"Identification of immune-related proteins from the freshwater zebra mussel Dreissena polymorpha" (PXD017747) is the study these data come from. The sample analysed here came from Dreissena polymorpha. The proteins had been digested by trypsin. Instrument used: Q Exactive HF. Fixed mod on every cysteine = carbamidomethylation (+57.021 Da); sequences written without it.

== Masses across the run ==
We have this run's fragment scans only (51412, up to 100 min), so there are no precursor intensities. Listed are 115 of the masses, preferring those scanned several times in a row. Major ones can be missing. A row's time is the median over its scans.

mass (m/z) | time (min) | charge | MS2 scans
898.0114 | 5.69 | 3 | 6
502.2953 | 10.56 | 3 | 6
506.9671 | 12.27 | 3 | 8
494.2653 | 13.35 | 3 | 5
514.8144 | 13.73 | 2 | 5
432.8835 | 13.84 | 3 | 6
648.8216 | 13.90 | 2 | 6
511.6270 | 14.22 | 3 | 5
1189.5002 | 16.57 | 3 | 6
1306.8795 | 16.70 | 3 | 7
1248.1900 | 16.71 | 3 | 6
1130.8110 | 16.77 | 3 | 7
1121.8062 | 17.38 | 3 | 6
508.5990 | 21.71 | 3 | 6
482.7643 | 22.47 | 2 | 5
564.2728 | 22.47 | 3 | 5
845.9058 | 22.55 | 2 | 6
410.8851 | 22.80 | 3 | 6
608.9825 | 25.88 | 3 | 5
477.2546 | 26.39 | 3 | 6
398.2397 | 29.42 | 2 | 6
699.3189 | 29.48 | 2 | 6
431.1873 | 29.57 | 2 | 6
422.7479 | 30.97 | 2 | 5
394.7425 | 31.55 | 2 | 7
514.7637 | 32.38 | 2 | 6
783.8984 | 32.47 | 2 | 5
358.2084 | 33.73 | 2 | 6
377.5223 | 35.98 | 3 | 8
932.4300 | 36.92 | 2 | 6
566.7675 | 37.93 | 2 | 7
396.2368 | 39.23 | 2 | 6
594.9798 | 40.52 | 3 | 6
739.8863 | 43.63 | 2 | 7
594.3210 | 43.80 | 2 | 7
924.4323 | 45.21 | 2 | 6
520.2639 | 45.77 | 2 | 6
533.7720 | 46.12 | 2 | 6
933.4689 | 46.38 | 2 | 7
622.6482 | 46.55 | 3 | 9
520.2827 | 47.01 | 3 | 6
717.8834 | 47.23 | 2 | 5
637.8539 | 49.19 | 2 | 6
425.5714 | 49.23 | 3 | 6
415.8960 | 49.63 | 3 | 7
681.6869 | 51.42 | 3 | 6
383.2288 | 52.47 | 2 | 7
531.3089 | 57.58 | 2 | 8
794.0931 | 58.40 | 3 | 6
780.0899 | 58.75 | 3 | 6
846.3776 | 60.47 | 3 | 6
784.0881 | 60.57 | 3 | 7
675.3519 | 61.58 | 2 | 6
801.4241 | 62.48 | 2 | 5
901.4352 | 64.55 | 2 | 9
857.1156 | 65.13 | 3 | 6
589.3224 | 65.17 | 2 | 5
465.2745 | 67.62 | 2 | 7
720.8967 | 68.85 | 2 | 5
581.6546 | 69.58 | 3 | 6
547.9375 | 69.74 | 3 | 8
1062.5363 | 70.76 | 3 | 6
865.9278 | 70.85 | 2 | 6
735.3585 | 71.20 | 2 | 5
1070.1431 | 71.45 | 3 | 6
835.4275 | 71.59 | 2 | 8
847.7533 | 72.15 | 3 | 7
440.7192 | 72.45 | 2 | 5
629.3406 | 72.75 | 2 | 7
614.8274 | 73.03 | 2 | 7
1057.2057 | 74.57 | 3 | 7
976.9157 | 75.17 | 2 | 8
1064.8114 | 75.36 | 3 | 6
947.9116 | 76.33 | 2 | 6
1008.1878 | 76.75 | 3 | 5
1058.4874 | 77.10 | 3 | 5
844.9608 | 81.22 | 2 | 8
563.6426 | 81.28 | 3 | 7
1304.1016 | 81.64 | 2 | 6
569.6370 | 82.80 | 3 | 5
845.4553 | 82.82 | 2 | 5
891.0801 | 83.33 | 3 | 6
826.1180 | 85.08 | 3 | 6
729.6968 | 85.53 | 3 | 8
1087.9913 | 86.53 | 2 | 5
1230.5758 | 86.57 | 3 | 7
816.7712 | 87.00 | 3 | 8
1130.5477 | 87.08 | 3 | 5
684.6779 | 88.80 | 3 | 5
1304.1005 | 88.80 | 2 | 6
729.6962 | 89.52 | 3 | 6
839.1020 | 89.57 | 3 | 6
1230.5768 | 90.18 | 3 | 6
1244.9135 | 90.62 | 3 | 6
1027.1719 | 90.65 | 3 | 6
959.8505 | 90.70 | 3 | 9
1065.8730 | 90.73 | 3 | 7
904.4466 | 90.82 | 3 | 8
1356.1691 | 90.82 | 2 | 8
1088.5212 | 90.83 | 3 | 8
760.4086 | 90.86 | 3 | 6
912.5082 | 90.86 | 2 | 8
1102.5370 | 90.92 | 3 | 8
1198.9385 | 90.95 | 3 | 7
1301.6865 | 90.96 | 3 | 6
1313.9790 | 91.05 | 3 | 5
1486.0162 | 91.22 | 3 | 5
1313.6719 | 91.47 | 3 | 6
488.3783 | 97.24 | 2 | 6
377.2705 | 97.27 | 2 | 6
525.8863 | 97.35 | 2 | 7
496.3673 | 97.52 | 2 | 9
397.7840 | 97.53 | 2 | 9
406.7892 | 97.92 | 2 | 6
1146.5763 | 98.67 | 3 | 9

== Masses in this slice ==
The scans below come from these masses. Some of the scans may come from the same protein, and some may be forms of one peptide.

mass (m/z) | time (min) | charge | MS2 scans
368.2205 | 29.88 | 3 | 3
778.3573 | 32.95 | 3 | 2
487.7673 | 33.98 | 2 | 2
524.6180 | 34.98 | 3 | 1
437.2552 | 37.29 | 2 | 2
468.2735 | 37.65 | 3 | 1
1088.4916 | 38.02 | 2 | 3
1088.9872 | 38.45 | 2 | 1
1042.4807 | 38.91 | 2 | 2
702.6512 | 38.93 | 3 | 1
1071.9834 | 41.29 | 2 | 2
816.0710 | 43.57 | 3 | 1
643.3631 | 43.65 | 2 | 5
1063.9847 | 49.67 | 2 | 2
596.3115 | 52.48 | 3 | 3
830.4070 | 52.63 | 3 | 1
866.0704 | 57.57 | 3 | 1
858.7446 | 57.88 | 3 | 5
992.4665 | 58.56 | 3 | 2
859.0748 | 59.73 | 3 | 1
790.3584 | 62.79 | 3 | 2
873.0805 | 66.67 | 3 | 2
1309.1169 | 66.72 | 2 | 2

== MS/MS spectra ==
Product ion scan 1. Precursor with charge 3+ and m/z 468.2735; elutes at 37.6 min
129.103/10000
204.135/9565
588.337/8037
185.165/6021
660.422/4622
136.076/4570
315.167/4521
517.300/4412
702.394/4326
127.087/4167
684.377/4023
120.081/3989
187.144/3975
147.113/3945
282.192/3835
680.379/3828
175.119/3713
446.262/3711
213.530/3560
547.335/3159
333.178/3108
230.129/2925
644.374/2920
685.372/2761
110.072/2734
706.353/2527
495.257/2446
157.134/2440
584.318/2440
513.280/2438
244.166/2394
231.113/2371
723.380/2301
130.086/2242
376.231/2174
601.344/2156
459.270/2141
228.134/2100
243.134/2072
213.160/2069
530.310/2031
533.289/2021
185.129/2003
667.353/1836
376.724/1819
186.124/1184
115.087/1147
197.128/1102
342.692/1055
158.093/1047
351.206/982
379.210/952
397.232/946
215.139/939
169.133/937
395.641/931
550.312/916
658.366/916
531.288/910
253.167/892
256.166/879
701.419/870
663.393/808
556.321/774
Candidates, best first:
* TRTK(+43.01)ATIAALEGK: 0.85
From: Myosin motor domain-containing protein (DPMN_026642, A0A9D4RDQ0)
Peak annotations:
m/z 129.103: y1-H2O
m/z 130.086: y1-NH3
m/z 147.113: y1
m/z 186.124: y2-H2O
m/z 204.135: y2
m/z 256.166: internal-IAA
m/z 315.167: y3-H2O
m/z 333.178: y3
m/z 342.692: b6-H2O 2+
m/z 446.262: y4
m/z 513.280: b4-NH3
m/z 517.300: y5
m/z 530.310: b4
m/z 584.318: b5-NH3
m/z 588.337: y6
m/z 601.344: b5
m/z 684.377: b6-H2O
m/z 685.372: b6-NH3
m/z 701.419: y7
m/z 702.394: b6

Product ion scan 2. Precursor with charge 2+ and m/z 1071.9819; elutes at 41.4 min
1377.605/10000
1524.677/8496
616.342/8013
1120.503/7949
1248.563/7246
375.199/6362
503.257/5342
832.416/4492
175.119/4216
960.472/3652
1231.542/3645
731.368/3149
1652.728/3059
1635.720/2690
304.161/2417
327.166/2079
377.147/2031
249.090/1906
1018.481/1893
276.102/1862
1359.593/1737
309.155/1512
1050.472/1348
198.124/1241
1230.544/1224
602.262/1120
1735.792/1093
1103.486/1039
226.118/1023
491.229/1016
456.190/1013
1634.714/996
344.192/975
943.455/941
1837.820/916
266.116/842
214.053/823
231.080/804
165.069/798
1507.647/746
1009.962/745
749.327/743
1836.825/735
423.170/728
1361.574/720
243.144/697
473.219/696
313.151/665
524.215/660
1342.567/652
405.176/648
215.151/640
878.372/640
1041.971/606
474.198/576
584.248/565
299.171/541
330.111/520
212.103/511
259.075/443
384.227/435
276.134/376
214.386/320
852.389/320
Candidates, best first:
* K(+43.01)ATM(+15.99)QFEQCQTDLQAER: 0.55
* (+43.01)-KATM(+15.99)QFEQCQTDLQAER: 0.35
The doubt is over which residue is modified.
From: Myosin motor domain-containing protein (DPMN_026642, A0A9D4RDQ0)
Peak annotations, assuming the first:
m/z 175.119: y1
m/z 215.151: a2
m/z 226.118: b2-NH3
m/z 231.080: internal-TM(+15.99)-H2O
m/z 243.144: b2
m/z 249.090: internal-TM(+15.99)
m/z 276.102: internal-M(+15.99)Q
m/z 276.134: internal-QF
m/z 304.161: y2
m/z 327.166: b3-NH3
m/z 344.192: b3
m/z 375.199: y3
m/z 377.147: internal-TM(+15.99)Q
m/z 405.176: internal-QFE
m/z 423.170: internal-M(+15.99)QF
m/z 473.219: b4-H2O
m/z 474.198: b4-NH3
m/z 491.229: b4
m/z 503.257: y4
m/z 524.215: internal-TM(+15.99)QF
m/z 602.262: b5-NH3
m/z 616.342: y5
m/z 731.368: y6
m/z 749.327: b6-NH3
m/z 832.416: y7
m/z 878.372: b7-NH3
m/z 943.455: y8-NH3
m/z 960.472: y8
m/z 1103.486: y9-NH3
m/z 1120.503: y9
m/z 1230.544: y10-H2O
m/z 1231.542: y10-NH3
m/z 1248.563: y10
m/z 1359.593: y11-H2O
m/z 1377.605: y11
m/z 1507.647: y12-NH3
m/z 1524.677: y12
m/z 1634.714: y13-H2O
m/z 1652.728: y13
m/z 1836.825: y15-CH4SO
m/z 1837.820: y15-CH4SO M+1

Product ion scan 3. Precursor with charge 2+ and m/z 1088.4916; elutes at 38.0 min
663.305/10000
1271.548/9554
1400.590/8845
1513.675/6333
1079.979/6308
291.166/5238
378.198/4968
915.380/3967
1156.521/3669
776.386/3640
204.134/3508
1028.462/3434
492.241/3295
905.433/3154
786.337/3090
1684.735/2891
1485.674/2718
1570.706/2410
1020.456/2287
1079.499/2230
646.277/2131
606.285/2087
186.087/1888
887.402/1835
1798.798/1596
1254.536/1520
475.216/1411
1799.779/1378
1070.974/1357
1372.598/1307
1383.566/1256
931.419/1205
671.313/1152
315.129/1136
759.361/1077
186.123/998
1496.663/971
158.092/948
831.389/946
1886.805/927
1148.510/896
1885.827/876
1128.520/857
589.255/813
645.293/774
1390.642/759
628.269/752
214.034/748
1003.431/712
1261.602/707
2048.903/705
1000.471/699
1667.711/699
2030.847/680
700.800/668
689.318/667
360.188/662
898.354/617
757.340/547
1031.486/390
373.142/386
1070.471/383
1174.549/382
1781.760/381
Candidates, best first:
* NAEAERDELQDEIGNNSSGK: 0.99
From: Myosin motor domain-containing protein (DPMN_026642, A0A9D4RDQ0)
Peak annotations:
m/z 158.092: a2
m/z 186.087: b2
m/z 186.123: y2-H2O
m/z 204.134: y2
m/z 291.166: y3
m/z 315.129: b3
m/z 360.188: y4-H2O
m/z 378.198: y4
m/z 475.216: y5-NH3
m/z 492.241: y5
m/z 589.255: y6-NH3
m/z 606.285: y6
m/z 645.293: y7-H2O
m/z 646.277: y7-NH3
m/z 663.305: y7
m/z 671.313: b6
m/z 700.800: b12 2+
m/z 757.340: b13 2+
m/z 759.361: y8-NH3
m/z 776.386: y8
m/z 786.337: b7
m/z 831.389: y15 2+
m/z 887.402: y16-NH3 2+
m/z 898.354: b8-NH3
m/z 905.433: y9
m/z 915.380: b8
m/z 1000.471: a9
m/z 1003.431: y10-NH3
m/z 1020.456: y10
m/z 1028.462: b9
m/z 1079.979: parent-NH3 2+
m/z 1128.520: a10
m/z 1148.510: y11
m/z 1156.521: b10
m/z 1261.602: y12
m/z 1271.548: b11
m/z 1372.598: a12
m/z 1383.566: b12-NH3
m/z 1390.642: y13
m/z 1400.590: b12
m/z 1485.674: a13
m/z 1513.675: b13
m/z 1570.706: b14
m/z 1667.711: b15-NH3
m/z 1684.735: b15
m/z 1781.760: b16-NH3
m/z 1798.798: b16
m/z 1885.827: b17

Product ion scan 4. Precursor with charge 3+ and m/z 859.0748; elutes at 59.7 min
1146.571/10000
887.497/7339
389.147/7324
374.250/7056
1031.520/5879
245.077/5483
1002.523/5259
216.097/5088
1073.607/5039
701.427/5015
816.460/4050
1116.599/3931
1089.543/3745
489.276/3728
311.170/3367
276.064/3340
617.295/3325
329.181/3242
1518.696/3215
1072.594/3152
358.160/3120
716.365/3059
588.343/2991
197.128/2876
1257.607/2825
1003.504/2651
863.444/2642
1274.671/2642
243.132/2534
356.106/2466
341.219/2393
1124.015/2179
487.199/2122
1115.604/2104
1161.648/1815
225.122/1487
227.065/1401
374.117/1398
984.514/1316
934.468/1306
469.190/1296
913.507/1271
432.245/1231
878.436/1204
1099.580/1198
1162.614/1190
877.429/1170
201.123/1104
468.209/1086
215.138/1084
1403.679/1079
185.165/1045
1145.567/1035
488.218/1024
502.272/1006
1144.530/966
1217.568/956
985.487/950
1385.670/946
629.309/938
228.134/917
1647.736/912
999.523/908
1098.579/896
Candidates, best first:
* ISQLEDELEDEQGSN(+0.98)ADLVDKAR: 0.99
From: Myosin motor domain-containing protein (DPMN_026642, A0A9D4RDQ0)
Peak annotations:
m/z 201.123: b2
m/z 215.138: internal-LE-CO
m/z 216.097: internal-SQ
m/z 225.122: internal-LE-H2O
m/z 227.065: internal-ED-H2O
m/z 243.132: internal-LE
m/z 245.077: internal-ED
m/z 311.170: b3-H2O
m/z 329.181: b3
m/z 356.106: internal-EDE-H2O
m/z 358.160: internal-LED
m/z 374.117: internal-EDE
m/z 374.250: y3
m/z 487.199: internal-LEDE
m/z 489.276: y4
m/z 588.343: y5
m/z 629.309: y12-NH3 2+
m/z 701.427: y6
m/z 816.460: y7
m/z 887.497: y8
m/z 984.514: y9-H2O
m/z 985.487: y9-NH3
m/z 1002.523: y9
m/z 1089.543: y10
m/z 1124.015: y20 2+
m/z 1146.571: y11
m/z 1257.607: y12-NH3
m/z 1385.670: y13-H2O
m/z 1403.679: y13
m/z 1518.696: y14
m/z 1647.736: y15

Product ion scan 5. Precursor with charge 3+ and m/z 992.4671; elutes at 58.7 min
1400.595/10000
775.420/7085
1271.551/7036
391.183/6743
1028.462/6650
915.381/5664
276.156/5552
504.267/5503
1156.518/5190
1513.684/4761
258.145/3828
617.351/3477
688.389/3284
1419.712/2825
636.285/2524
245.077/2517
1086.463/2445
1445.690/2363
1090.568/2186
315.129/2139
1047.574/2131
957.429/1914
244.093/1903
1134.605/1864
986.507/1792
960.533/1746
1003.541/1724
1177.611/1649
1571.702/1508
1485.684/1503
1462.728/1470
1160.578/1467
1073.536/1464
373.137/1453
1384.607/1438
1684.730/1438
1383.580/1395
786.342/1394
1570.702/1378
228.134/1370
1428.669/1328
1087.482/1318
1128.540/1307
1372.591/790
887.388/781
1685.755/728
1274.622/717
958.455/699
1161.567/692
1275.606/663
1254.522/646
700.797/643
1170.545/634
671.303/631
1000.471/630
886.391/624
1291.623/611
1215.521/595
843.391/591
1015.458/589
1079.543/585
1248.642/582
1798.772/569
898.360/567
Against scan 3, this peptide measures about 799.41 Da heavier. The peaks in common include that scan's b10, b11, b12, b12 2+, b13, b14, b15 and b16. Shifted by that mass: that scan's y2 to 1003.541 (y9 here), y3 to 1090.568 (y10 here), y4 to 1177.611 (y11 here), y7 to 1462.728 (y14 here).
Candidates, best first:
* NAEAERDELQDEIGNNSSGK(+43.01)SALLDEK: 0.90
From: Myosin motor domain-containing protein (DPMN_026642, A0A9D4RDQ0)
Peak annotations:
m/z 244.093: internal-QD
m/z 245.077: internal-DE
m/z 258.145: y2-H2O
m/z 276.156: y2
m/z 315.129: b3
m/z 373.137: internal-QDE
m/z 391.183: y3
m/z 504.267: y4
m/z 617.351: y5
m/z 636.285: b11 2+
m/z 671.303: b6
m/z 688.389: y6
m/z 700.797: b12 2+
m/z 775.420: y7
m/z 786.342: b7
m/z 887.388: a8
m/z 898.360: b8-NH3
m/z 915.381: b8
m/z 986.507: y9-NH3
m/z 1000.471: a9
m/z 1003.541: y9
m/z 1015.458: b19 2+
m/z 1028.462: b9
m/z 1073.536: y10-NH3
m/z 1090.568: y10
m/z 1156.518: b10
m/z 1160.578: y11-NH3
m/z 1177.611: y11
m/z 1254.522: b11-NH3
m/z 1271.551: b11
m/z 1274.622: y12-NH3
m/z 1372.591: a12
m/z 1383.580: b12-NH3
m/z 1400.595: b12
m/z 1445.690: y14-NH3
m/z 1462.728: y14
m/z 1485.684: a13
m/z 1513.684: b13
m/z 1570.702: b14
m/z 1571.702: b14 M+1
m/z 1684.730: b15
m/z 1798.772: b16

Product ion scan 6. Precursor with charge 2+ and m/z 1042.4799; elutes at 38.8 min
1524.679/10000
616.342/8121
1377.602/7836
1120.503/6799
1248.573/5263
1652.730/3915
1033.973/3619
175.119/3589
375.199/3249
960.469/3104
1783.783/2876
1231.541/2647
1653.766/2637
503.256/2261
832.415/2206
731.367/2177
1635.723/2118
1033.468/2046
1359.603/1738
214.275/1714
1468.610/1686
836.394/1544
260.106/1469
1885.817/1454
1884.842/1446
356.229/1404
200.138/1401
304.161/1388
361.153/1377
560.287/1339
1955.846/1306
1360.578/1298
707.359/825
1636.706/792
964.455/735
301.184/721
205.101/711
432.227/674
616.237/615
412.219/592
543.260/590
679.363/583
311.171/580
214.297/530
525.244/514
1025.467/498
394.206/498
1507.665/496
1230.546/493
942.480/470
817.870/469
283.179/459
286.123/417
Candidates, best first:
* KATMQFEQCQTDLQAER: 0.99
From: Myosin motor domain-containing protein (DPMN_026642, A0A9D4RDQ0)
Peak annotations:
m/z 175.119: y1
m/z 200.138: b2
m/z 260.106: internal-MQ
m/z 283.179: b3-H2O
m/z 301.184: b3
m/z 304.161: y2
m/z 361.153: internal-TMQ
m/z 375.199: y3
m/z 432.227: b4
m/z 503.256: y4
m/z 543.260: b5-NH3
m/z 560.287: b5
m/z 616.342: y5
m/z 679.363: a6
m/z 707.359: b6
m/z 731.367: y6
m/z 817.870: y13-H2O 2+
m/z 832.415: y7
m/z 836.394: b7
m/z 960.469: y8
m/z 964.455: b8
m/z 1033.468: parent-H2O 2+
m/z 1033.973: parent-NH3 2+
m/z 1120.503: y9
m/z 1230.546: y10-H2O
m/z 1231.541: y10-NH3
m/z 1248.573: y10
m/z 1359.603: y11-H2O
m/z 1360.578: y11-NH3
m/z 1377.602: y11
m/z 1468.610: b12
m/z 1507.665: y12-NH3
m/z 1524.679: y12
m/z 1635.723: y13-NH3
m/z 1652.730: y13
m/z 1783.783: y14
m/z 1884.842: y15
m/z 1955.846: y16

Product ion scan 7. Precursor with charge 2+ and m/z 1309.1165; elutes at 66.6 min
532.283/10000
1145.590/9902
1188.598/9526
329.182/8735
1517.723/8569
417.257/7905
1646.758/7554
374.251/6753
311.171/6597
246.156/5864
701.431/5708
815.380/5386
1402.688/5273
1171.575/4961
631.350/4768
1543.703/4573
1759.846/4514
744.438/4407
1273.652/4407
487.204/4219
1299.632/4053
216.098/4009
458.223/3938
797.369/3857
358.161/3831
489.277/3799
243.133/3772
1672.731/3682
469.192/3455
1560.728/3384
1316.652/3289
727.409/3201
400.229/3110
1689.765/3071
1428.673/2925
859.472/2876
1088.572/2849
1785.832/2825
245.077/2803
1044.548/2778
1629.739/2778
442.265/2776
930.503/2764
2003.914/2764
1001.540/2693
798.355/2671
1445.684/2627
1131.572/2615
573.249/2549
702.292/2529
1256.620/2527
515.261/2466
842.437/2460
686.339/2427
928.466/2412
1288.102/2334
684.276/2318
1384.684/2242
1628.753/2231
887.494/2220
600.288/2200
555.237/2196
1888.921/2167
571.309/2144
Compared with scan 4, this peptide measures about 42.02 Da heavier. Shared peaks include that scan's b3. Shifted by that mass: that scan's y9 to 1044.548, y10 to 1131.572, y11 to 1188.598, y13 to 1445.684, y14 to 1560.728.
Candidates, best first:
* ISQLEDELEDEQGSNADLVDK(+43.01)AR: 0.90
From: Myosin motor domain-containing protein (DPMN_026642, A0A9D4RDQ0)
Peak annotations:
m/z 216.098: internal-SQ
m/z 243.133: internal-LE
m/z 245.077: internal-ED
m/z 246.156: y2
m/z 311.171: b3-H2O
m/z 329.182: b3
m/z 358.161: internal-LED
m/z 400.229: y3-NH3
m/z 417.257: y3
m/z 442.265: b4
m/z 458.223: internal-SQLE
m/z 487.204: internal-LEDE
m/z 515.261: y4-NH3
m/z 532.283: y4
m/z 571.309: b5
m/z 631.350: y5
m/z 686.339: b6
m/z 727.409: y6-NH3
m/z 744.438: y6
m/z 797.369: b7-H2O
m/z 798.355: b7-NH3
m/z 815.380: b7
m/z 842.437: y7-NH3
m/z 859.472: y7
m/z 928.466: b8
m/z 930.503: y8
m/z 1044.548: y9
m/z 1131.572: y10
m/z 1171.575: y11-NH3
m/z 1188.598: y11
m/z 1299.632: y12-NH3
m/z 1316.652: y12
m/z 1428.673: y13-NH3
m/z 1445.684: y13
m/z 1543.703: y14-NH3
m/z 1560.728: y14
m/z 1672.731: y15-NH3
m/z 1689.765: y15
m/z 1785.832: y16-NH3

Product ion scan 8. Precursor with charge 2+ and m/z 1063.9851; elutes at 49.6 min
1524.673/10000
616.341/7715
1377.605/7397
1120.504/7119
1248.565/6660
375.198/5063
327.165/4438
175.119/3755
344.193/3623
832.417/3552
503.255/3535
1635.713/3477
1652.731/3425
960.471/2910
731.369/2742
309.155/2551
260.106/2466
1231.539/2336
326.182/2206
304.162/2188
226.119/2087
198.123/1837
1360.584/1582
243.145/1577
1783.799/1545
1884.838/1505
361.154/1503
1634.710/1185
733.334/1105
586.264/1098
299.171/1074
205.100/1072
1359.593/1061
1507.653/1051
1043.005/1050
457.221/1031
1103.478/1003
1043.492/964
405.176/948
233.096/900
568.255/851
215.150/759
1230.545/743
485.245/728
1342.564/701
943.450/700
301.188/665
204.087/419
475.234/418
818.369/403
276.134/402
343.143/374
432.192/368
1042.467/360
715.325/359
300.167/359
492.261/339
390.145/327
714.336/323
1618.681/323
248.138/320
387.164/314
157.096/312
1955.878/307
Against scan 6, the neutral mass is about 43.01 Da heavier. The peaks in common include scan 6's y6, y7, y8, y9, y10, y11, y12 and y13. Shifted by that mass: that scan's b2 to 243.145, b3 to 344.193, b4 to 475.234.
Candidates, best first:
* K(+43.01)ATMQFEQCQTDLQAER: 0.85
From: Myosin motor domain-containing protein (DPMN_026642, A0A9D4RDQ0)
Peak annotations:
m/z 175.119: y1
m/z 205.100: internal-TM-CO
m/z 215.150: a2
m/z 226.119: b2-NH3
m/z 233.096: internal-TM
m/z 243.145: b2
m/z 248.138: internal-QF-CO
m/z 260.106: internal-MQ
m/z 276.134: internal-QF
m/z 304.162: y2
m/z 326.182: b3-H2O
m/z 327.165: b3-NH3
m/z 343.143: internal-TMQ-H2O
m/z 344.193: b3
m/z 361.154: internal-TMQ
m/z 375.198: y3
m/z 387.164: internal-QFE-H2O
m/z 390.145: internal-CQT
m/z 405.176: internal-QFE
m/z 432.192: internal-ATMQ
m/z 457.221: b4-H2O
m/z 475.234: b4
m/z 485.245: y4-H2O
m/z 503.255: y4
m/z 586.264: b5-NH3
m/z 616.341: y5
m/z 714.336: y6-NH3
m/z 731.369: y6
m/z 733.334: b6-NH3
m/z 832.417: y7
m/z 943.450: y8-NH3
m/z 960.471: y8
m/z 1103.478: y9-NH3
m/z 1120.504: y9
m/z 1230.545: y10-H2O
m/z 1231.539: y10-NH3
m/z 1248.565: y10
m/z 1359.593: y11-H2O
m/z 1360.584: y11-NH3
m/z 1377.605: y11
m/z 1507.653: y12-NH3
m/z 1524.673: y12
m/z 1634.710: y13-H2O
m/z 1635.713: y13-NH3
m/z 1652.731: y13

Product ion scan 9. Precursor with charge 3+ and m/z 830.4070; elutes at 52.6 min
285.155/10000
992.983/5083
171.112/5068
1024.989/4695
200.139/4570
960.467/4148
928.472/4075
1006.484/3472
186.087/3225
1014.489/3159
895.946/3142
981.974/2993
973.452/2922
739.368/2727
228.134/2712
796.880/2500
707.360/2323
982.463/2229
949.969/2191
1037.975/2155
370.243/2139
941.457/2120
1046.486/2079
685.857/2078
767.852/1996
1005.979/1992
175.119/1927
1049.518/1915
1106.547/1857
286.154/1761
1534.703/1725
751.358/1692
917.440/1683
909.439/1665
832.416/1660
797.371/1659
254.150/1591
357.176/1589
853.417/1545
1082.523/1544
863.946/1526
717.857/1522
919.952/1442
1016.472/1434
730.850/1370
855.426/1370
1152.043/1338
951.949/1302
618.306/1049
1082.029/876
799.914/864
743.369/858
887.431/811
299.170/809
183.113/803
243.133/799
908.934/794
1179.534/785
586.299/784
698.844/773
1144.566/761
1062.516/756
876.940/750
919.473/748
Candidates, best first:
* VANLEEQLDLETK(+43.01)ERNNM(+15.99)QR: 0.80
From: Myosin motor domain-containing protein (DPMN_026642, A0A9D4RDQ0), if the peptide is right
Peak annotations:
m/z 171.112: b2
m/z 175.119: y1
m/z 285.155: b3
m/z 286.154: y2-NH3
m/z 299.170: internal-ANL
m/z 357.176: internal-NLE
m/z 586.299: y9-CH4SO 2+
m/z 618.306: y9 2+
m/z 707.360: y11-CH4SO 2+
m/z 730.850: y11-NH3 2+
m/z 739.368: y11 2+
m/z 796.880: y12 2+
m/z 853.417: y13 2+
m/z 908.934: y14-NH3 2+
m/z 909.439: y14-NH3 2+ M+1
m/z 917.440: y14 2+
m/z 949.969: y15-CH4SO 2+
m/z 973.452: y15-NH3 2+
m/z 981.974: y15 2+
m/z 1014.489: y16-CH4SO 2+
m/z 1037.975: y16-NH3 2+
m/z 1046.486: y16 2+

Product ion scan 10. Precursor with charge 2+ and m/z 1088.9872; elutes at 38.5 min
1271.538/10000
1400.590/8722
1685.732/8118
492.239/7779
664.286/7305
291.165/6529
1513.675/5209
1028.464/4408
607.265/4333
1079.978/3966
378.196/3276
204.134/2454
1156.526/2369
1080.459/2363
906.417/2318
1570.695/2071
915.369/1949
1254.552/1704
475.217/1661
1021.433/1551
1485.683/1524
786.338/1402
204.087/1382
Relative to scan 3, this peptide measures about 0.99 Da heavier. The peaks in common include scan 3's b11, b12, b13, b14, y2, y3, y4 and y5. Shifted by that mass: scan 3's b15 to 1685.732, y6 to 607.265, y7 to 664.286, y9 to 906.417, y10 to 1021.433.
Candidates, best first:
* NAEAERDELQDEIGN(+0.98)NSSGK: 0.98
From: Myosin motor domain-containing protein (DPMN_026642, A0A9D4RDQ0)
Peak annotations:
m/z 204.134: y2
m/z 291.165: y3
m/z 378.196: y4
m/z 475.217: y5-NH3
m/z 492.239: y5
m/z 607.265: y6
m/z 664.286: y7
m/z 786.338: b7
m/z 906.417: y9
m/z 915.369: b8
m/z 1021.433: y10
m/z 1028.464: b9
m/z 1079.978: parent-H2O 2+
m/z 1080.459: parent-NH3 2+
m/z 1156.526: b10
m/z 1271.538: b11
m/z 1400.590: b12
m/z 1485.683: a13
m/z 1513.675: b13
m/z 1570.695: b14
m/z 1685.732: b15

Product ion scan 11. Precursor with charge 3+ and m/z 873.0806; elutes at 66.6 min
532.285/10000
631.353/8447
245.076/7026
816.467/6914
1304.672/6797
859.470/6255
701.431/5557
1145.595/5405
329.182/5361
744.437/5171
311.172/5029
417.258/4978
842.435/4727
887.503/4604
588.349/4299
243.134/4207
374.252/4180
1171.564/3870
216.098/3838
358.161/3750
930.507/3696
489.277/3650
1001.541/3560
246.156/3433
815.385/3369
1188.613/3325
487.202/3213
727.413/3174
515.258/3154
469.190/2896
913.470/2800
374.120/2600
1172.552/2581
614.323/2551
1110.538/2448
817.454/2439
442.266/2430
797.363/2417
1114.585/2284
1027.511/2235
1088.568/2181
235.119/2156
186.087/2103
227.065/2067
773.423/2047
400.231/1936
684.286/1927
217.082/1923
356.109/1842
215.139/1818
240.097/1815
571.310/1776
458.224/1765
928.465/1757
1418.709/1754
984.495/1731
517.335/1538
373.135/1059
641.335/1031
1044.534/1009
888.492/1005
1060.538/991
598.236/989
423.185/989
Same neutral mass as scan 7, at another charge and at about the same time. Shared peaks include that scan's y3, y4, y5, y6, y7, y8, y9 and y11.
Candidates, best first:
* ISQLEDELEDEQGSNADLVDK(+43.01)AR: 0.90
From: Myosin motor domain-containing protein (DPMN_026642, A0A9D4RDQ0)
Peak annotations:
m/z 186.087: internal-QG
m/z 215.139: internal-LE-CO
m/z 216.098: internal-SQ
m/z 217.082: internal-ED-CO
m/z 227.065: internal-ED-H2O
m/z 243.134: internal-LE
m/z 245.076: internal-ED
m/z 246.156: y2
m/z 311.172: b3-H2O
m/z 329.182: b3
m/z 356.109: internal-EDE-H2O
m/z 358.161: internal-LED
m/z 373.135: internal-DEQ
m/z 374.120: internal-EDE
m/z 400.231: y3-NH3
m/z 417.258: y3
m/z 442.266: b4
m/z 458.224: internal-SQLE
m/z 487.202: internal-LEDE
m/z 515.258: y4-NH3
m/z 532.285: y4
m/z 571.310: b5
m/z 614.323: y5-NH3
m/z 631.353: y5
m/z 727.413: y6-NH3
m/z 744.437: y6
m/z 797.363: b7-H2O
m/z 815.385: b7
m/z 842.435: y7-NH3
m/z 859.470: y7
m/z 913.470: y8-NH3
m/z 928.465: b8
m/z 930.507: y8
m/z 1027.511: y9-NH3
m/z 1044.534: y9
m/z 1171.564: y11-NH3
m/z 1172.552: b10
m/z 1188.613: y11

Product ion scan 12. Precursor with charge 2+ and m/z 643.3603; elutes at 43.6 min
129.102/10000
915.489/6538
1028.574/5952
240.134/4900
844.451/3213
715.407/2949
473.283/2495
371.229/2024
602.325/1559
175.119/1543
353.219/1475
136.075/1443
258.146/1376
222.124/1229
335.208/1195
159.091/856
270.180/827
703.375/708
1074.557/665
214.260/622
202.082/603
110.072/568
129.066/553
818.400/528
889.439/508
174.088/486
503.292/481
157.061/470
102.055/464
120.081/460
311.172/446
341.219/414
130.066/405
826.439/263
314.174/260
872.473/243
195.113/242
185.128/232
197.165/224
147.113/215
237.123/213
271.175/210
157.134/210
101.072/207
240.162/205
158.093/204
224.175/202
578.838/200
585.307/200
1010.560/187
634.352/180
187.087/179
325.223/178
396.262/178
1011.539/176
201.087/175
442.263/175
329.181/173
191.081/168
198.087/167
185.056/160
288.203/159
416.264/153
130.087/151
Candidates, best first:
* EKLAELEGQLR: 0.99
From: Myosin motor domain-containing protein (DPMN_026642, A0A9D4RDQ0)
Peak annotations:
m/z 101.072: immonium Q
m/z 102.055: a1
m/z 157.134: internal-LA-CO
m/z 158.093: y1-NH3
m/z 175.119: y1
m/z 185.128: internal-LA
m/z 201.087: internal-AE
m/z 240.134: b2-H2O
m/z 258.146: b2
m/z 271.175: y2-NH3
m/z 288.203: y2
m/z 314.174: internal-LAE
m/z 353.219: b3-H2O
m/z 371.229: b3
m/z 416.264: y3
m/z 442.263: b4
m/z 473.283: y4
m/z 578.838: y10 2+
m/z 602.325: y5
m/z 634.352: parent-H2O 2+
m/z 715.407: y6
m/z 826.439: y7-H2O
m/z 844.451: y7
m/z 915.489: y8
m/z 1010.560: y9-H2O
m/z 1011.539: y9-NH3
m/z 1028.574: y9

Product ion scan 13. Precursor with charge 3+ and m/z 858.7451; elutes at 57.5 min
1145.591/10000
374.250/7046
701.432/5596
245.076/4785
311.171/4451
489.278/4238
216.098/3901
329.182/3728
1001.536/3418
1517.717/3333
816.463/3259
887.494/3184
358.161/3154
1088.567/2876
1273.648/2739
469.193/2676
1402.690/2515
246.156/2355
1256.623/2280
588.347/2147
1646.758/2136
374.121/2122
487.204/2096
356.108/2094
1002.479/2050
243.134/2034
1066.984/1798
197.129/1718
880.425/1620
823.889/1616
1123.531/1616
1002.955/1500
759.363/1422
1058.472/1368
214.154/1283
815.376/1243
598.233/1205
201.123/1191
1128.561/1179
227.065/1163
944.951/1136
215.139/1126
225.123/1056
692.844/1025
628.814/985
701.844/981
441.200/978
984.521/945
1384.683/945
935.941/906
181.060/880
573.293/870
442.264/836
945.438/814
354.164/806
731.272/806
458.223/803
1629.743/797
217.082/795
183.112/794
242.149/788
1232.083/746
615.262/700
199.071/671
Against scan 4, this peptide measures about 0.99 Da lighter. The peaks in common include scan 4's b2, b3, y3, y4, y5, y6, y7 and y8. Shifted by that mass: that scan's y9 to 1001.536, y10 to 1088.567, y11 to 1145.591, y13 to 1402.690, y14 to 1517.717.
Candidates, best first:
* ISQLEDELEDEQGSNADLVDKAR: 0.99
From: Myosin motor domain-containing protein (DPMN_026642, A0A9D4RDQ0)
Peak annotations:
m/z 183.112: b2-H2O
m/z 201.123: b2
m/z 214.154: internal-QL-CO
m/z 215.139: internal-LE-CO
m/z 216.098: internal-SQ
m/z 217.082: internal-ED-CO
m/z 225.123: internal-LE-H2O
m/z 227.065: internal-ED-H2O
m/z 242.149: internal-QL
m/z 243.134: internal-LE
m/z 245.076: internal-ED
m/z 246.156: y2
m/z 311.171: b3-H2O
m/z 329.182: b3
m/z 356.108: internal-EDE-H2O
m/z 358.161: internal-LED
m/z 374.121: internal-EDE
m/z 374.250: y3
m/z 442.264: b4
m/z 458.223: internal-SQLE
m/z 487.204: internal-LEDE
m/z 489.278: y4
m/z 573.293: y11 2+
m/z 588.347: y5
m/z 628.814: y12-NH3 2+
m/z 692.844: y13-H2O 2+
m/z 701.432: y6
m/z 701.844: y13 2+
m/z 759.363: y14 2+
m/z 815.376: b7
m/z 816.463: y7
m/z 823.889: y15 2+
m/z 880.425: y16 2+
m/z 887.494: y8
m/z 935.941: y17-H2O 2+
m/z 944.951: y17 2+
m/z 1001.536: y9
m/z 1058.472: y19-NH3 2+
m/z 1066.984: y19 2+
m/z 1088.567: y10
m/z 1123.531: y20 2+
m/z 1128.561: y11-NH3
m/z 1145.591: y11
m/z 1256.623: y12-NH3
m/z 1273.648: y12
m/z 1384.683: y13-H2O
m/z 1402.690: y13
m/z 1517.717: y14
m/z 1629.743: y15-NH3
m/z 1646.758: y15

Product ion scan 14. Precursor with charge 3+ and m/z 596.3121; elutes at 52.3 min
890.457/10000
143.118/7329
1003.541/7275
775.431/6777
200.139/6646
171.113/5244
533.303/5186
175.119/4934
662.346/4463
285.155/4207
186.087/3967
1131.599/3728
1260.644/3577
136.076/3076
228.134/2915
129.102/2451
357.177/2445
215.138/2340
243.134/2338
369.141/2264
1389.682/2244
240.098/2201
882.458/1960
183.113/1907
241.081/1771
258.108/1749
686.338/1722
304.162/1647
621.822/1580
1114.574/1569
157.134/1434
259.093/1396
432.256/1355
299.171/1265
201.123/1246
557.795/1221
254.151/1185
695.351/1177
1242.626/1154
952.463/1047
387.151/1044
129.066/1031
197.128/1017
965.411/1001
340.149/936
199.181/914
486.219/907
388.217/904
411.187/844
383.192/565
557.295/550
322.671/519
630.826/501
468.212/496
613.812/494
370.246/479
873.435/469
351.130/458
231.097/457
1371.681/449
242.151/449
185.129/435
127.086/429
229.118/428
Candidates, best first:
* VANLEEQLDLETKER: 0.99
From: Myosin motor domain-containing protein (DPMN_026642, A0A9D4RDQ0)
Peak annotations:
m/z 143.118: a2
m/z 171.113: b2
m/z 175.119: y1
m/z 186.087: internal-AN
m/z 200.139: internal-NL-CO
m/z 201.123: internal-LD-CO
m/z 215.138: internal-LE-CO
m/z 228.134: internal-NL
m/z 229.118: internal-LD
m/z 231.097: internal-ET
m/z 240.098: internal-EQ-H2O
m/z 241.081: internal-EE-H2O
m/z 242.151: internal-QL
m/z 243.134: internal-LE
m/z 258.108: internal-EQ
m/z 259.093: internal-EE
m/z 285.155: b3
m/z 299.171: internal-ANL
m/z 304.162: y2
m/z 322.671: y5-H2O 2+
m/z 357.177: internal-NLE
m/z 369.141: internal-EEQ-H2O
m/z 387.151: internal-EEQ
m/z 388.217: y6 2+
m/z 432.256: y3
m/z 486.219: internal-NLEE
m/z 533.303: y4
m/z 557.295: y9-H2O 2+
m/z 557.795: y9-NH3 2+
m/z 621.822: y10-H2O 2+
m/z 630.826: y10 2+
m/z 662.346: y5
m/z 686.338: y11-H2O 2+
m/z 695.351: y11 2+
m/z 775.431: y6
m/z 873.435: y7-NH3
m/z 890.457: y7
m/z 1003.541: y8
m/z 1114.574: y9-NH3
m/z 1131.599: y9
m/z 1242.626: y10-H2O
m/z 1260.644: y10
m/z 1371.681: y11-H2O
m/z 1389.682: y11

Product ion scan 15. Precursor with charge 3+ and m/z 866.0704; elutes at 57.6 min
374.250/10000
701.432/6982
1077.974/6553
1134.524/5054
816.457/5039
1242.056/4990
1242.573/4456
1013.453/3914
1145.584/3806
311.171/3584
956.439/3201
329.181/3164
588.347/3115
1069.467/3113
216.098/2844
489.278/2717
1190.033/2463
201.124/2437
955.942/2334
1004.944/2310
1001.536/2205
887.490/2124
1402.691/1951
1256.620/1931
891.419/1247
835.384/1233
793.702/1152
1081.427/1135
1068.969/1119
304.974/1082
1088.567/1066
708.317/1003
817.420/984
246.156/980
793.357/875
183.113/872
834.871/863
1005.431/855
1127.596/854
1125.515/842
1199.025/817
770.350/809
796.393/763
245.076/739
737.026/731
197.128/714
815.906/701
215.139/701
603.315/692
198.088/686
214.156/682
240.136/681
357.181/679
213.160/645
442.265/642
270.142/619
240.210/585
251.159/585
Against scan 13, this peptide measures about 21.98 Da heavier. Recurring here: scan 13's y5, y6, y7, y8, y9, y10, y11 and y13. Shifted by that mass, divided by the ion's charge: scan 13's y14 2+ to 770.350, y15 2+ to 834.871, y16 2+ to 891.419, y17 2+ to 955.942, y19 2+ to 1077.974.
Candidates, best first:
* ISQLEDELEDEQGSNADLVDKAR with a sodium ion in place of a proton (+21.982 Da) (unlocalised): 0.90
From: Myosin motor domain-containing protein (DPMN_026642, A0A9D4RDQ0)
Peak annotations:
m/z 183.113: b2-H2O
m/z 198.088: internal-SQ-H2O
m/z 201.124: b2
m/z 213.160: internal-LV
m/z 216.098: internal-SQ
m/z 245.076: internal-ED
m/z 246.156: y2
m/z 311.171: b3-H2O
m/z 329.181: b3
m/z 374.250: y3
m/z 442.265: b4
m/z 489.278: y4
m/z 588.347: y5
m/z 701.432: y6
m/z 770.350: y14 2+
m/z 816.457: y7
m/z 834.871: y15 2+
m/z 887.490: y8
m/z 891.419: y16 2+
m/z 955.942: y17 2+
m/z 956.439: y17 2+ M+1
m/z 1001.536: y9
m/z 1004.944: y18-NH3 2+
m/z 1013.453: y18 2+
m/z 1068.969: y19-H2O 2+
m/z 1069.467: y19-NH3 2+
m/z 1077.974: y19 2+
m/z 1088.567: y10
m/z 1125.515: y20-H2O 2+
m/z 1134.524: y20 2+
m/z 1145.584: y11
m/z 1190.033: y21-NH3 2+
m/z 1242.056: y22 2+
m/z 1256.620: y12-NH3
m/z 1402.691: y13

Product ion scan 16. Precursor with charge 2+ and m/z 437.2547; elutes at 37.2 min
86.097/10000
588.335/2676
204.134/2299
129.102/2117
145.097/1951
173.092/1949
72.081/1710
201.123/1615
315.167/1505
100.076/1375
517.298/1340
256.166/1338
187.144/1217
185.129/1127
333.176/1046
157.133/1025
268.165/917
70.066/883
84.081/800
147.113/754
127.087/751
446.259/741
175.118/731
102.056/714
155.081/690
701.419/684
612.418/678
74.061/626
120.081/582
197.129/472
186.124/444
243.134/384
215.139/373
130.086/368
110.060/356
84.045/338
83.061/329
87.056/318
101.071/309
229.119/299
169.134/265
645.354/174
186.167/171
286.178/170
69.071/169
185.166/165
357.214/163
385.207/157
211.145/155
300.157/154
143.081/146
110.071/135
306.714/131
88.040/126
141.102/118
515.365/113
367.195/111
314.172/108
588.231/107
Compared with scan 1, this peptide measures about 529.30 Da lighter. The peaks in common include scan 1's y1, y2, y3, y4, y5, y6 and y7. Shifted by that mass: that scan's b6 to 173.092 (b2 here).
Candidates, best first:
* ATIAALEGK: 0.99
From: Myosin motor domain-containing protein (DPMN_026642, A0A9D4RDQ0)
Peak annotations:
m/z 74.061: immonium T
m/z 84.045: immonium E-H2O
m/z 84.081: immonium K-NH3
m/z 86.097: immonium L/I
m/z 102.056: immonium E
m/z 129.102: y1-H2O
m/z 130.086: y1-NH3
m/z 143.081: internal-AA
m/z 145.097: a2
m/z 147.113: y1
m/z 155.081: b2-H2O
m/z 157.133: internal-IA-CO
m/z 173.092: b2
m/z 185.129: internal-IA
m/z 186.124: y2-H2O
m/z 187.144: internal-TI-CO
m/z 197.129: internal-TI-H2O
m/z 204.134: y2
m/z 215.139: internal-TI
m/z 243.134: internal-LE
m/z 256.166: internal-IAA
m/z 268.165: b3-H2O
m/z 286.178: b3
m/z 300.157: internal-LEG
m/z 314.172: internal-ALE
m/z 315.167: y3-H2O
m/z 333.176: y3
m/z 357.214: b4
m/z 385.207: internal-AALE
m/z 446.259: y4
m/z 517.298: y5
m/z 588.335: y6
m/z 701.419: y7

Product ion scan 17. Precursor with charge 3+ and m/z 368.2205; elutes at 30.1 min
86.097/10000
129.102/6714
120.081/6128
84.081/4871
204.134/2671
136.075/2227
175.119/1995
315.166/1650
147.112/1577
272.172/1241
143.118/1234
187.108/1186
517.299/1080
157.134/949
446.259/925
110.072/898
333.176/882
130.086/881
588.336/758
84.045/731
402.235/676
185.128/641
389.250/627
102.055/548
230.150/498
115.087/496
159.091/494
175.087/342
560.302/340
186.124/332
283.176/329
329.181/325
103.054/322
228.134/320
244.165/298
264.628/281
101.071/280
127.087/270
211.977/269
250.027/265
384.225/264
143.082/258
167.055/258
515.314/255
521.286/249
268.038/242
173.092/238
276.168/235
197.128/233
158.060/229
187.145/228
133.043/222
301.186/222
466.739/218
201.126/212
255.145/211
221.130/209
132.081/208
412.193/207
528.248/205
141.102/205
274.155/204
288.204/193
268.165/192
Compared with scan 16, this peptide measures about 229.14 Da heavier. The peaks in common include scan 16's y1, y2, y3, y4, y5 and y6. Shifted by that mass: that scan's b2 to 402.235 (b4 here), b3 to 515.314 (b5 here).
Candidates, best first:
* TKATIAALEGK: 0.99
From: Myosin motor domain-containing protein (DPMN_026642, A0A9D4RDQ0)
Peak annotations:
m/z 84.045: immonium E-H2O
m/z 84.081: immonium K-NH3
m/z 86.097: immonium L/I
m/z 102.055: immonium E
m/z 129.102: y1-H2O
m/z 130.086: y1-NH3
m/z 147.112: y1
m/z 186.124: y2-H2O
m/z 187.108: y2-NH3
m/z 204.134: y2
m/z 230.150: b2
m/z 283.176: b3-H2O
m/z 301.186: b3
m/z 315.166: y3-H2O
m/z 333.176: y3
m/z 384.225: b4-H2O
m/z 402.235: b4
m/z 446.259: y4
m/z 515.314: b5
m/z 517.299: y5
m/z 588.336: y6

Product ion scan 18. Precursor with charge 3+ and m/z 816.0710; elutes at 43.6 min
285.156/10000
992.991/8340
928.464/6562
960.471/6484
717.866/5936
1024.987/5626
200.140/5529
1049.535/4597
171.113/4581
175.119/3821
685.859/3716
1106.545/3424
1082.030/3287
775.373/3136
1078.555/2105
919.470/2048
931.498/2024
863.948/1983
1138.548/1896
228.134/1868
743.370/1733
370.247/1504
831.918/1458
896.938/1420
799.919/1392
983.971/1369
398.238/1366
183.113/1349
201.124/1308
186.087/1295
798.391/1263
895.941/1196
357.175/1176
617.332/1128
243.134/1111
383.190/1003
Against scan 14, this peptide measures about 659.28 Da heavier. The peaks in common include scan 14's b2, b3 and y1. Moved by the same mass, divided by the ion's charge: scan 14's y6 2+ to 717.866 (y11 2+ here), y10 2+ to 960.471 (y15 2+ here), y11 2+ to 1024.987 (y16 2+ here).
Candidates, best first:
* VANLEEQLDLETKERNNM(+15.99)QR: 0.90
From: Myosin motor domain-containing protein (DPMN_026642, A0A9D4RDQ0)
Peak annotations:
m/z 171.113: b2
m/z 175.119: y1
m/z 186.087: internal-AN
m/z 200.140: internal-NL-CO
m/z 228.134: internal-NL
m/z 243.134: internal-LE
m/z 285.156: b3
m/z 357.175: internal-NLE
m/z 370.247: a4
m/z 398.238: b4
m/z 685.859: y11-CH4SO 2+
m/z 717.866: y11 2+
m/z 743.370: y12-CH4SO 2+
m/z 775.373: y12 2+
m/z 798.391: b14-NH3 2+
m/z 799.919: y13-CH4SO 2+
m/z 831.918: y13 2+
m/z 863.948: y14-CH4SO 2+
m/z 895.941: y14 2+
m/z 928.464: y15-CH4SO 2+
m/z 960.471: y15 2+
m/z 992.991: y16-CH4SO 2+
m/z 1024.987: y16 2+
m/z 1106.545: y18-CH4SO 2+
m/z 1138.548: y18 2+

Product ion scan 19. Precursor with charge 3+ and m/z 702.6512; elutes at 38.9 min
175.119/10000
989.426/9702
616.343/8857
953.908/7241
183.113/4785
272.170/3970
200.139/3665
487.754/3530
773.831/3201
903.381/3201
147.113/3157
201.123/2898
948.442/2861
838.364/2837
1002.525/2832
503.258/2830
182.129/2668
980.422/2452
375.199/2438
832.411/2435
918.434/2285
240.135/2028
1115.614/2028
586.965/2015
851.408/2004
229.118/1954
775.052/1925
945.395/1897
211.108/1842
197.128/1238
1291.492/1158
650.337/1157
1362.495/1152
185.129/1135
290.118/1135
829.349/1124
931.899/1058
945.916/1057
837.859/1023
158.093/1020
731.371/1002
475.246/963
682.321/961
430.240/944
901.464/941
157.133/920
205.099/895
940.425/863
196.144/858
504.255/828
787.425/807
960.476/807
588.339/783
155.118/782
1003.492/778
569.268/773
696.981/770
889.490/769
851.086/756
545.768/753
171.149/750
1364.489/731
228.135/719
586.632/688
Compared with scan 6, this peptide measures about 21.99 Da heavier. Recurring here: scan 6's b2, y1, y3, y4, y5, y6, y7 and y8.
Candidates, best first:
* KATMQFEQCQTDLQAER and a sodium ion in place of a proton (+21.982 Da), position not fixed by the fragments: 0.90
From: Myosin motor domain-containing protein (DPMN_026642, A0A9D4RDQ0)
Peak annotations:
m/z 158.093: y1-NH3
m/z 175.119: y1
m/z 182.129: b2-H2O
m/z 183.113: b2-NH3
m/z 200.139: b2
m/z 201.123: internal-DL-CO
m/z 229.118: internal-DL
m/z 375.199: y3
m/z 503.258: y4
m/z 616.343: y5
m/z 696.981: parent-NH3 3+
m/z 731.371: y6
m/z 773.831: y12 2+
m/z 829.349: y13-NH3 2+
m/z 832.411: y7
m/z 837.859: y13 2+
m/z 903.381: y14 2+
m/z 945.395: y15-NH3 2+
m/z 953.908: y15 2+
m/z 960.476: y8
m/z 980.422: y16-H2O 2+
m/z 989.426: y16 2+

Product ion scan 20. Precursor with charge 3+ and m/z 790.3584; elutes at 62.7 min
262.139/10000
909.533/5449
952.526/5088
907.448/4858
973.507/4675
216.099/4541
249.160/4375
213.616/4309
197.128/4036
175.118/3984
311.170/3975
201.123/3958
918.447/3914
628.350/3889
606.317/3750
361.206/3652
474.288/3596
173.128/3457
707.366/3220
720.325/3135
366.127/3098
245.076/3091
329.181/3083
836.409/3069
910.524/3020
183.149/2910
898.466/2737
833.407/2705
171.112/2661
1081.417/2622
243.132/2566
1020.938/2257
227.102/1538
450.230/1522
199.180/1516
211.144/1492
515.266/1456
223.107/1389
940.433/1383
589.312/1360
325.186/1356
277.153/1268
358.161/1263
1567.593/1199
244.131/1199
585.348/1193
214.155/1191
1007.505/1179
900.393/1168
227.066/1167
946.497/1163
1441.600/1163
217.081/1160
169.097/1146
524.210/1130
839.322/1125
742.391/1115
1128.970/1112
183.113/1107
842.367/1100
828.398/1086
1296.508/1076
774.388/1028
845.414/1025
Compared with scan 15, the neutral mass is about 227.14 Da lighter. Shared peaks include scan 15's b2 and b3. Moved by the same mass: that scan's y4 to 262.139 (y2 here), y5 to 361.206 (y3 here), y6 to 474.288 (y4 here), y7 to 589.312 (y5 here), y9 to 774.388 (y7 here).
Candidates, best first:
* ISQLEDELEDEQGSNADLVDK, carrying a sodium ion in place of a proton (+21.982 Da) at an undetermined site: 0.90
From: Myosin motor domain-containing protein (DPMN_026642, A0A9D4RDQ0)
Peak annotations:
m/z 173.128: a2
m/z 183.113: b2-H2O
m/z 201.123: b2
m/z 244.131: y2-H2O
m/z 262.139: y2
m/z 311.170: b3-H2O
m/z 329.181: b3
m/z 358.161: internal-LED
m/z 361.206: y3
m/z 474.288: y4
m/z 589.312: y5
m/z 774.388: y7
m/z 842.367: y15 2+
m/z 918.447: y9
m/z 1020.938: y18 2+
m/z 1441.600: y13

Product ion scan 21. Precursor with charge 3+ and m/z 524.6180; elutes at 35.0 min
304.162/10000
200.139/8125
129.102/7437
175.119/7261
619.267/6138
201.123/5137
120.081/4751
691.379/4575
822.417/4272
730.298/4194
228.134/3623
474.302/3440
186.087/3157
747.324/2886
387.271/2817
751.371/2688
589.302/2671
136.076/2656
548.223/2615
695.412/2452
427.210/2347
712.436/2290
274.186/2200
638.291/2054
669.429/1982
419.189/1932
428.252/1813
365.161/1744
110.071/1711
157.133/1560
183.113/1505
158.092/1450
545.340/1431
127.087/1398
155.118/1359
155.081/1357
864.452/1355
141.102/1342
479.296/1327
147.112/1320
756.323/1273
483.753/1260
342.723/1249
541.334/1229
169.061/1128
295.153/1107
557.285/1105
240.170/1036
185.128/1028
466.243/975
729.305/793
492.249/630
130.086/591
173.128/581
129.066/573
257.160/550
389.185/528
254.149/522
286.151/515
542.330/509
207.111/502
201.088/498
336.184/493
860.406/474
Candidates, best first:
* KLK(+43.01)EVALQAEDER: 0.70
* K(+43.01)LKEVALQAEDER: 0.15
The doubt is over which residue is modified.
From: Myosin motor domain-containing protein (DPMN_026642, A0A9D4RDQ0)
Peak annotations, assuming the first:
m/z 158.092: y1-NH3
m/z 175.119: y1
m/z 286.151: y2-H2O
m/z 304.162: y2
m/z 365.161: y6-H2O 2+
m/z 419.189: y3
m/z 542.330: b4
m/z 619.267: y5
m/z 695.412: b6-NH3
m/z 712.436: b6
m/z 730.298: y6-NH3
m/z 747.324: y6
m/z 860.406: y7

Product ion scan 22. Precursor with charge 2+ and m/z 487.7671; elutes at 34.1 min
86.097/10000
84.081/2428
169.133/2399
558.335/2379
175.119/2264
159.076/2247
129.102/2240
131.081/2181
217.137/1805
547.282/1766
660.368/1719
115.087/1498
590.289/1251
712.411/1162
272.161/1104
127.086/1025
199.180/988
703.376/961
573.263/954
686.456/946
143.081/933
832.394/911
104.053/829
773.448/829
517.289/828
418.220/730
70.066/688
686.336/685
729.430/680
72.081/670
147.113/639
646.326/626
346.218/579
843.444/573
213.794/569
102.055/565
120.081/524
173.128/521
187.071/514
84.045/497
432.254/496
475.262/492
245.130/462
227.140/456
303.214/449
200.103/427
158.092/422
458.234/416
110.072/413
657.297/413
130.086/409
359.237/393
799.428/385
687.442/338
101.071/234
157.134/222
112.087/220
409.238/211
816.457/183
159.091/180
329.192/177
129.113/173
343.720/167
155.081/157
Candidates, best first:
* SALLDEK(+43.01)R: 0.90
From: Myosin motor domain-containing protein (DPMN_026642, A0A9D4RDQ0)
Peak annotations:
m/z 84.045: immonium E-H2O
m/z 86.097: immonium L/I
m/z 102.055: immonium E
m/z 112.087: immonium R-NH3
m/z 129.113: immonium R
m/z 131.081: a2
m/z 158.092: y1-NH3
m/z 159.076: b2
m/z 175.119: y1
m/z 272.161: b3
m/z 329.192: y2-NH3
m/z 346.218: y2
m/z 458.234: y3-NH3
m/z 475.262: y3
m/z 573.263: y4-NH3
m/z 590.289: y4
m/z 703.376: y5
m/z 799.428: y6-NH3
m/z 816.457: y6

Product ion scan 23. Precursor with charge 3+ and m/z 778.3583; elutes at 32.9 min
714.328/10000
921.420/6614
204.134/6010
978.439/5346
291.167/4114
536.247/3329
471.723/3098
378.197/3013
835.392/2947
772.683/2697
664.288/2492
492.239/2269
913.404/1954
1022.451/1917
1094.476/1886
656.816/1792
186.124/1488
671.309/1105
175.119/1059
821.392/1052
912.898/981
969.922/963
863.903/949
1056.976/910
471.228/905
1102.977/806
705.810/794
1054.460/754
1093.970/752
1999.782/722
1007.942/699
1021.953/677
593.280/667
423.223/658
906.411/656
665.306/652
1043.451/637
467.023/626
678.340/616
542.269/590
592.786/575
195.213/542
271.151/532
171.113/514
Relative to scan 10, this peptide measures about 156.09 Da heavier. Recurring here: scan 10's y2, y3, y4, y5, y7 and y9.
Candidates, best first:
* RNAEAERDELQDEIGN(+0.98)NSSGK: 0.95
From: Myosin motor domain-containing protein (DPMN_026642, A0A9D4RDQ0)
Peak annotations:
m/z 171.113: internal-IG
m/z 186.124: y2-H2O
m/z 204.134: y2
m/z 271.151: b2
m/z 291.167: y3
m/z 378.197: y4
m/z 471.228: b4
m/z 471.723: b8 2+
m/z 492.239: y5
m/z 536.247: b9 2+
m/z 542.269: b5
m/z 592.786: b10 2+
m/z 656.816: b11 2+
m/z 664.288: y7
m/z 671.309: b6
m/z 705.810: b12-NH3 2+
m/z 714.328: b12 2+
m/z 772.683: parent-NH3 3+
m/z 835.392: b14 2+
m/z 863.903: b15 2+
m/z 906.411: y9
m/z 912.898: b16-NH3 2+
m/z 913.404: b16-NH3 2+ M+1
m/z 921.420: b16 2+
m/z 969.922: b17-NH3 2+
m/z 978.439: b17 2+
m/z 1021.953: b18 2+
m/z 1054.460: b9-NH3
m/z 1093.970: b20 2+
m/z 1094.476: b20 2+ M+1

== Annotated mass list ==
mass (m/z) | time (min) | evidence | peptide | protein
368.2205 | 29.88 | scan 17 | TKATIAALEGK | Myosin motor domain-containing protein (A0A9D4RDQ0)
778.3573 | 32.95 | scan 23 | RNAEAERDELQDEIGN(+0.98)NSSGK | Myosin motor domain-containing protein (A0A9D4RDQ0)
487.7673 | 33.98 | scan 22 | SALLDEK(+43.01)R | Myosin motor domain-containing protein (A0A9D4RDQ0)
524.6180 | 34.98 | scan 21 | KLK(+43.01)EVALQAEDER (site uncertain) | Myosin motor domain-containing protein (A0A9D4RDQ0)
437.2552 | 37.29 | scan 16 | ATIAALEGK | Myosin motor domain-containing protein (A0A9D4RDQ0)
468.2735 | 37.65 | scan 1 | TRTK(+43.01)ATIAALEGK | Myosin motor domain-containing protein (A0A9D4RDQ0)
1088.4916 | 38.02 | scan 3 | NAEAERDELQDEIGNNSSGK | Myosin motor domain-containing protein (A0A9D4RDQ0)
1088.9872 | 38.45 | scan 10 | NAEAERDELQDEIGN(+0.98)NSSGK | Myosin motor domain-containing protein (A0A9D4RDQ0)
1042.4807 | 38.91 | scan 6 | KATMQFEQCQTDLQAER | Myosin motor domain-containing protein (A0A9D4RDQ0)
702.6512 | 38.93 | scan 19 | KATMQFEQCQTDLQAER plus a sodium ion in place of a proton (+21.982 Da), site not determined | Myosin motor domain-containing protein (A0A9D4RDQ0)
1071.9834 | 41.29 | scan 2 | K(+43.01)ATM(+15.99)QFEQCQTDLQAER (site uncertain) | Myosin motor domain-containing protein (A0A9D4RDQ0)
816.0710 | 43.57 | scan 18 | VANLEEQLDLETKERNNM(+15.99)QR | Myosin motor domain-containing protein (A0A9D4RDQ0)
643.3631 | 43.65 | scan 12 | EKLAELEGQLR | Myosin motor domain-containing protein (A0A9D4RDQ0)
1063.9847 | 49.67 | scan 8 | K(+43.01)ATMQFEQCQTDLQAER | Myosin motor domain-containing protein (A0A9D4RDQ0)
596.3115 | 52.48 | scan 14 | VANLEEQLDLETKER | Myosin motor domain-containing protein (A0A9D4RDQ0)
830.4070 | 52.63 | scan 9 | VANLEEQLDLETK(+43.01)ERNNM(+15.99)QR (uncertain) | Myosin motor domain-containing protein (A0A9D4RDQ0), if the peptide is right
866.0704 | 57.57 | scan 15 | ISQLEDELEDEQGSNADLVDKAR with a sodium ion in place of a proton (+21.982 Da); the site is not settled | Myosin motor domain-containing protein (A0A9D4RDQ0)
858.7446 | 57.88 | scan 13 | ISQLEDELEDEQGSNADLVDKAR | Myosin motor domain-containing protein (A0A9D4RDQ0)
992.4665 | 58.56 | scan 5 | NAEAERDELQDEIGNNSSGK(+43.01)SALLDEK | Myosin motor domain-containing protein (A0A9D4RDQ0)
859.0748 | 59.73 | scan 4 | ISQLEDELEDEQGSN(+0.98)ADLVDKAR | Myosin motor domain-containing protein (A0A9D4RDQ0)
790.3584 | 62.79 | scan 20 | ISQLEDELEDEQGSNADLVDK with a sodium ion in place of a proton (+21.982 Da); the site is not settled | Myosin motor domain-containing protein (A0A9D4RDQ0)
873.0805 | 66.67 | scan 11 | ISQLEDELEDEQGSNADLVDK(+43.01)AR | Myosin motor domain-containing protein (A0A9D4RDQ0)
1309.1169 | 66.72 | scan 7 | ISQLEDELEDEQGSNADLVDK(+43.01)AR | Myosin motor domain-containing protein (A0A9D4RDQ0)

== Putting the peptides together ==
- Scans 1, 2, 3, 4, 5, 6, 7, 8, 10, 11, 12, 13, 14, 15, 16, 17, 18, 19, 20, 21, 22 and 23: 14 peptides of Myosin motor domain-containing protein (DPMN_026642, A0A9D4RDQ0). These scans cover residues 1597-1625, 1631-1670, 1692-1735 and 1743-1755 of its 1856 residues. Scan 9 may belong here too.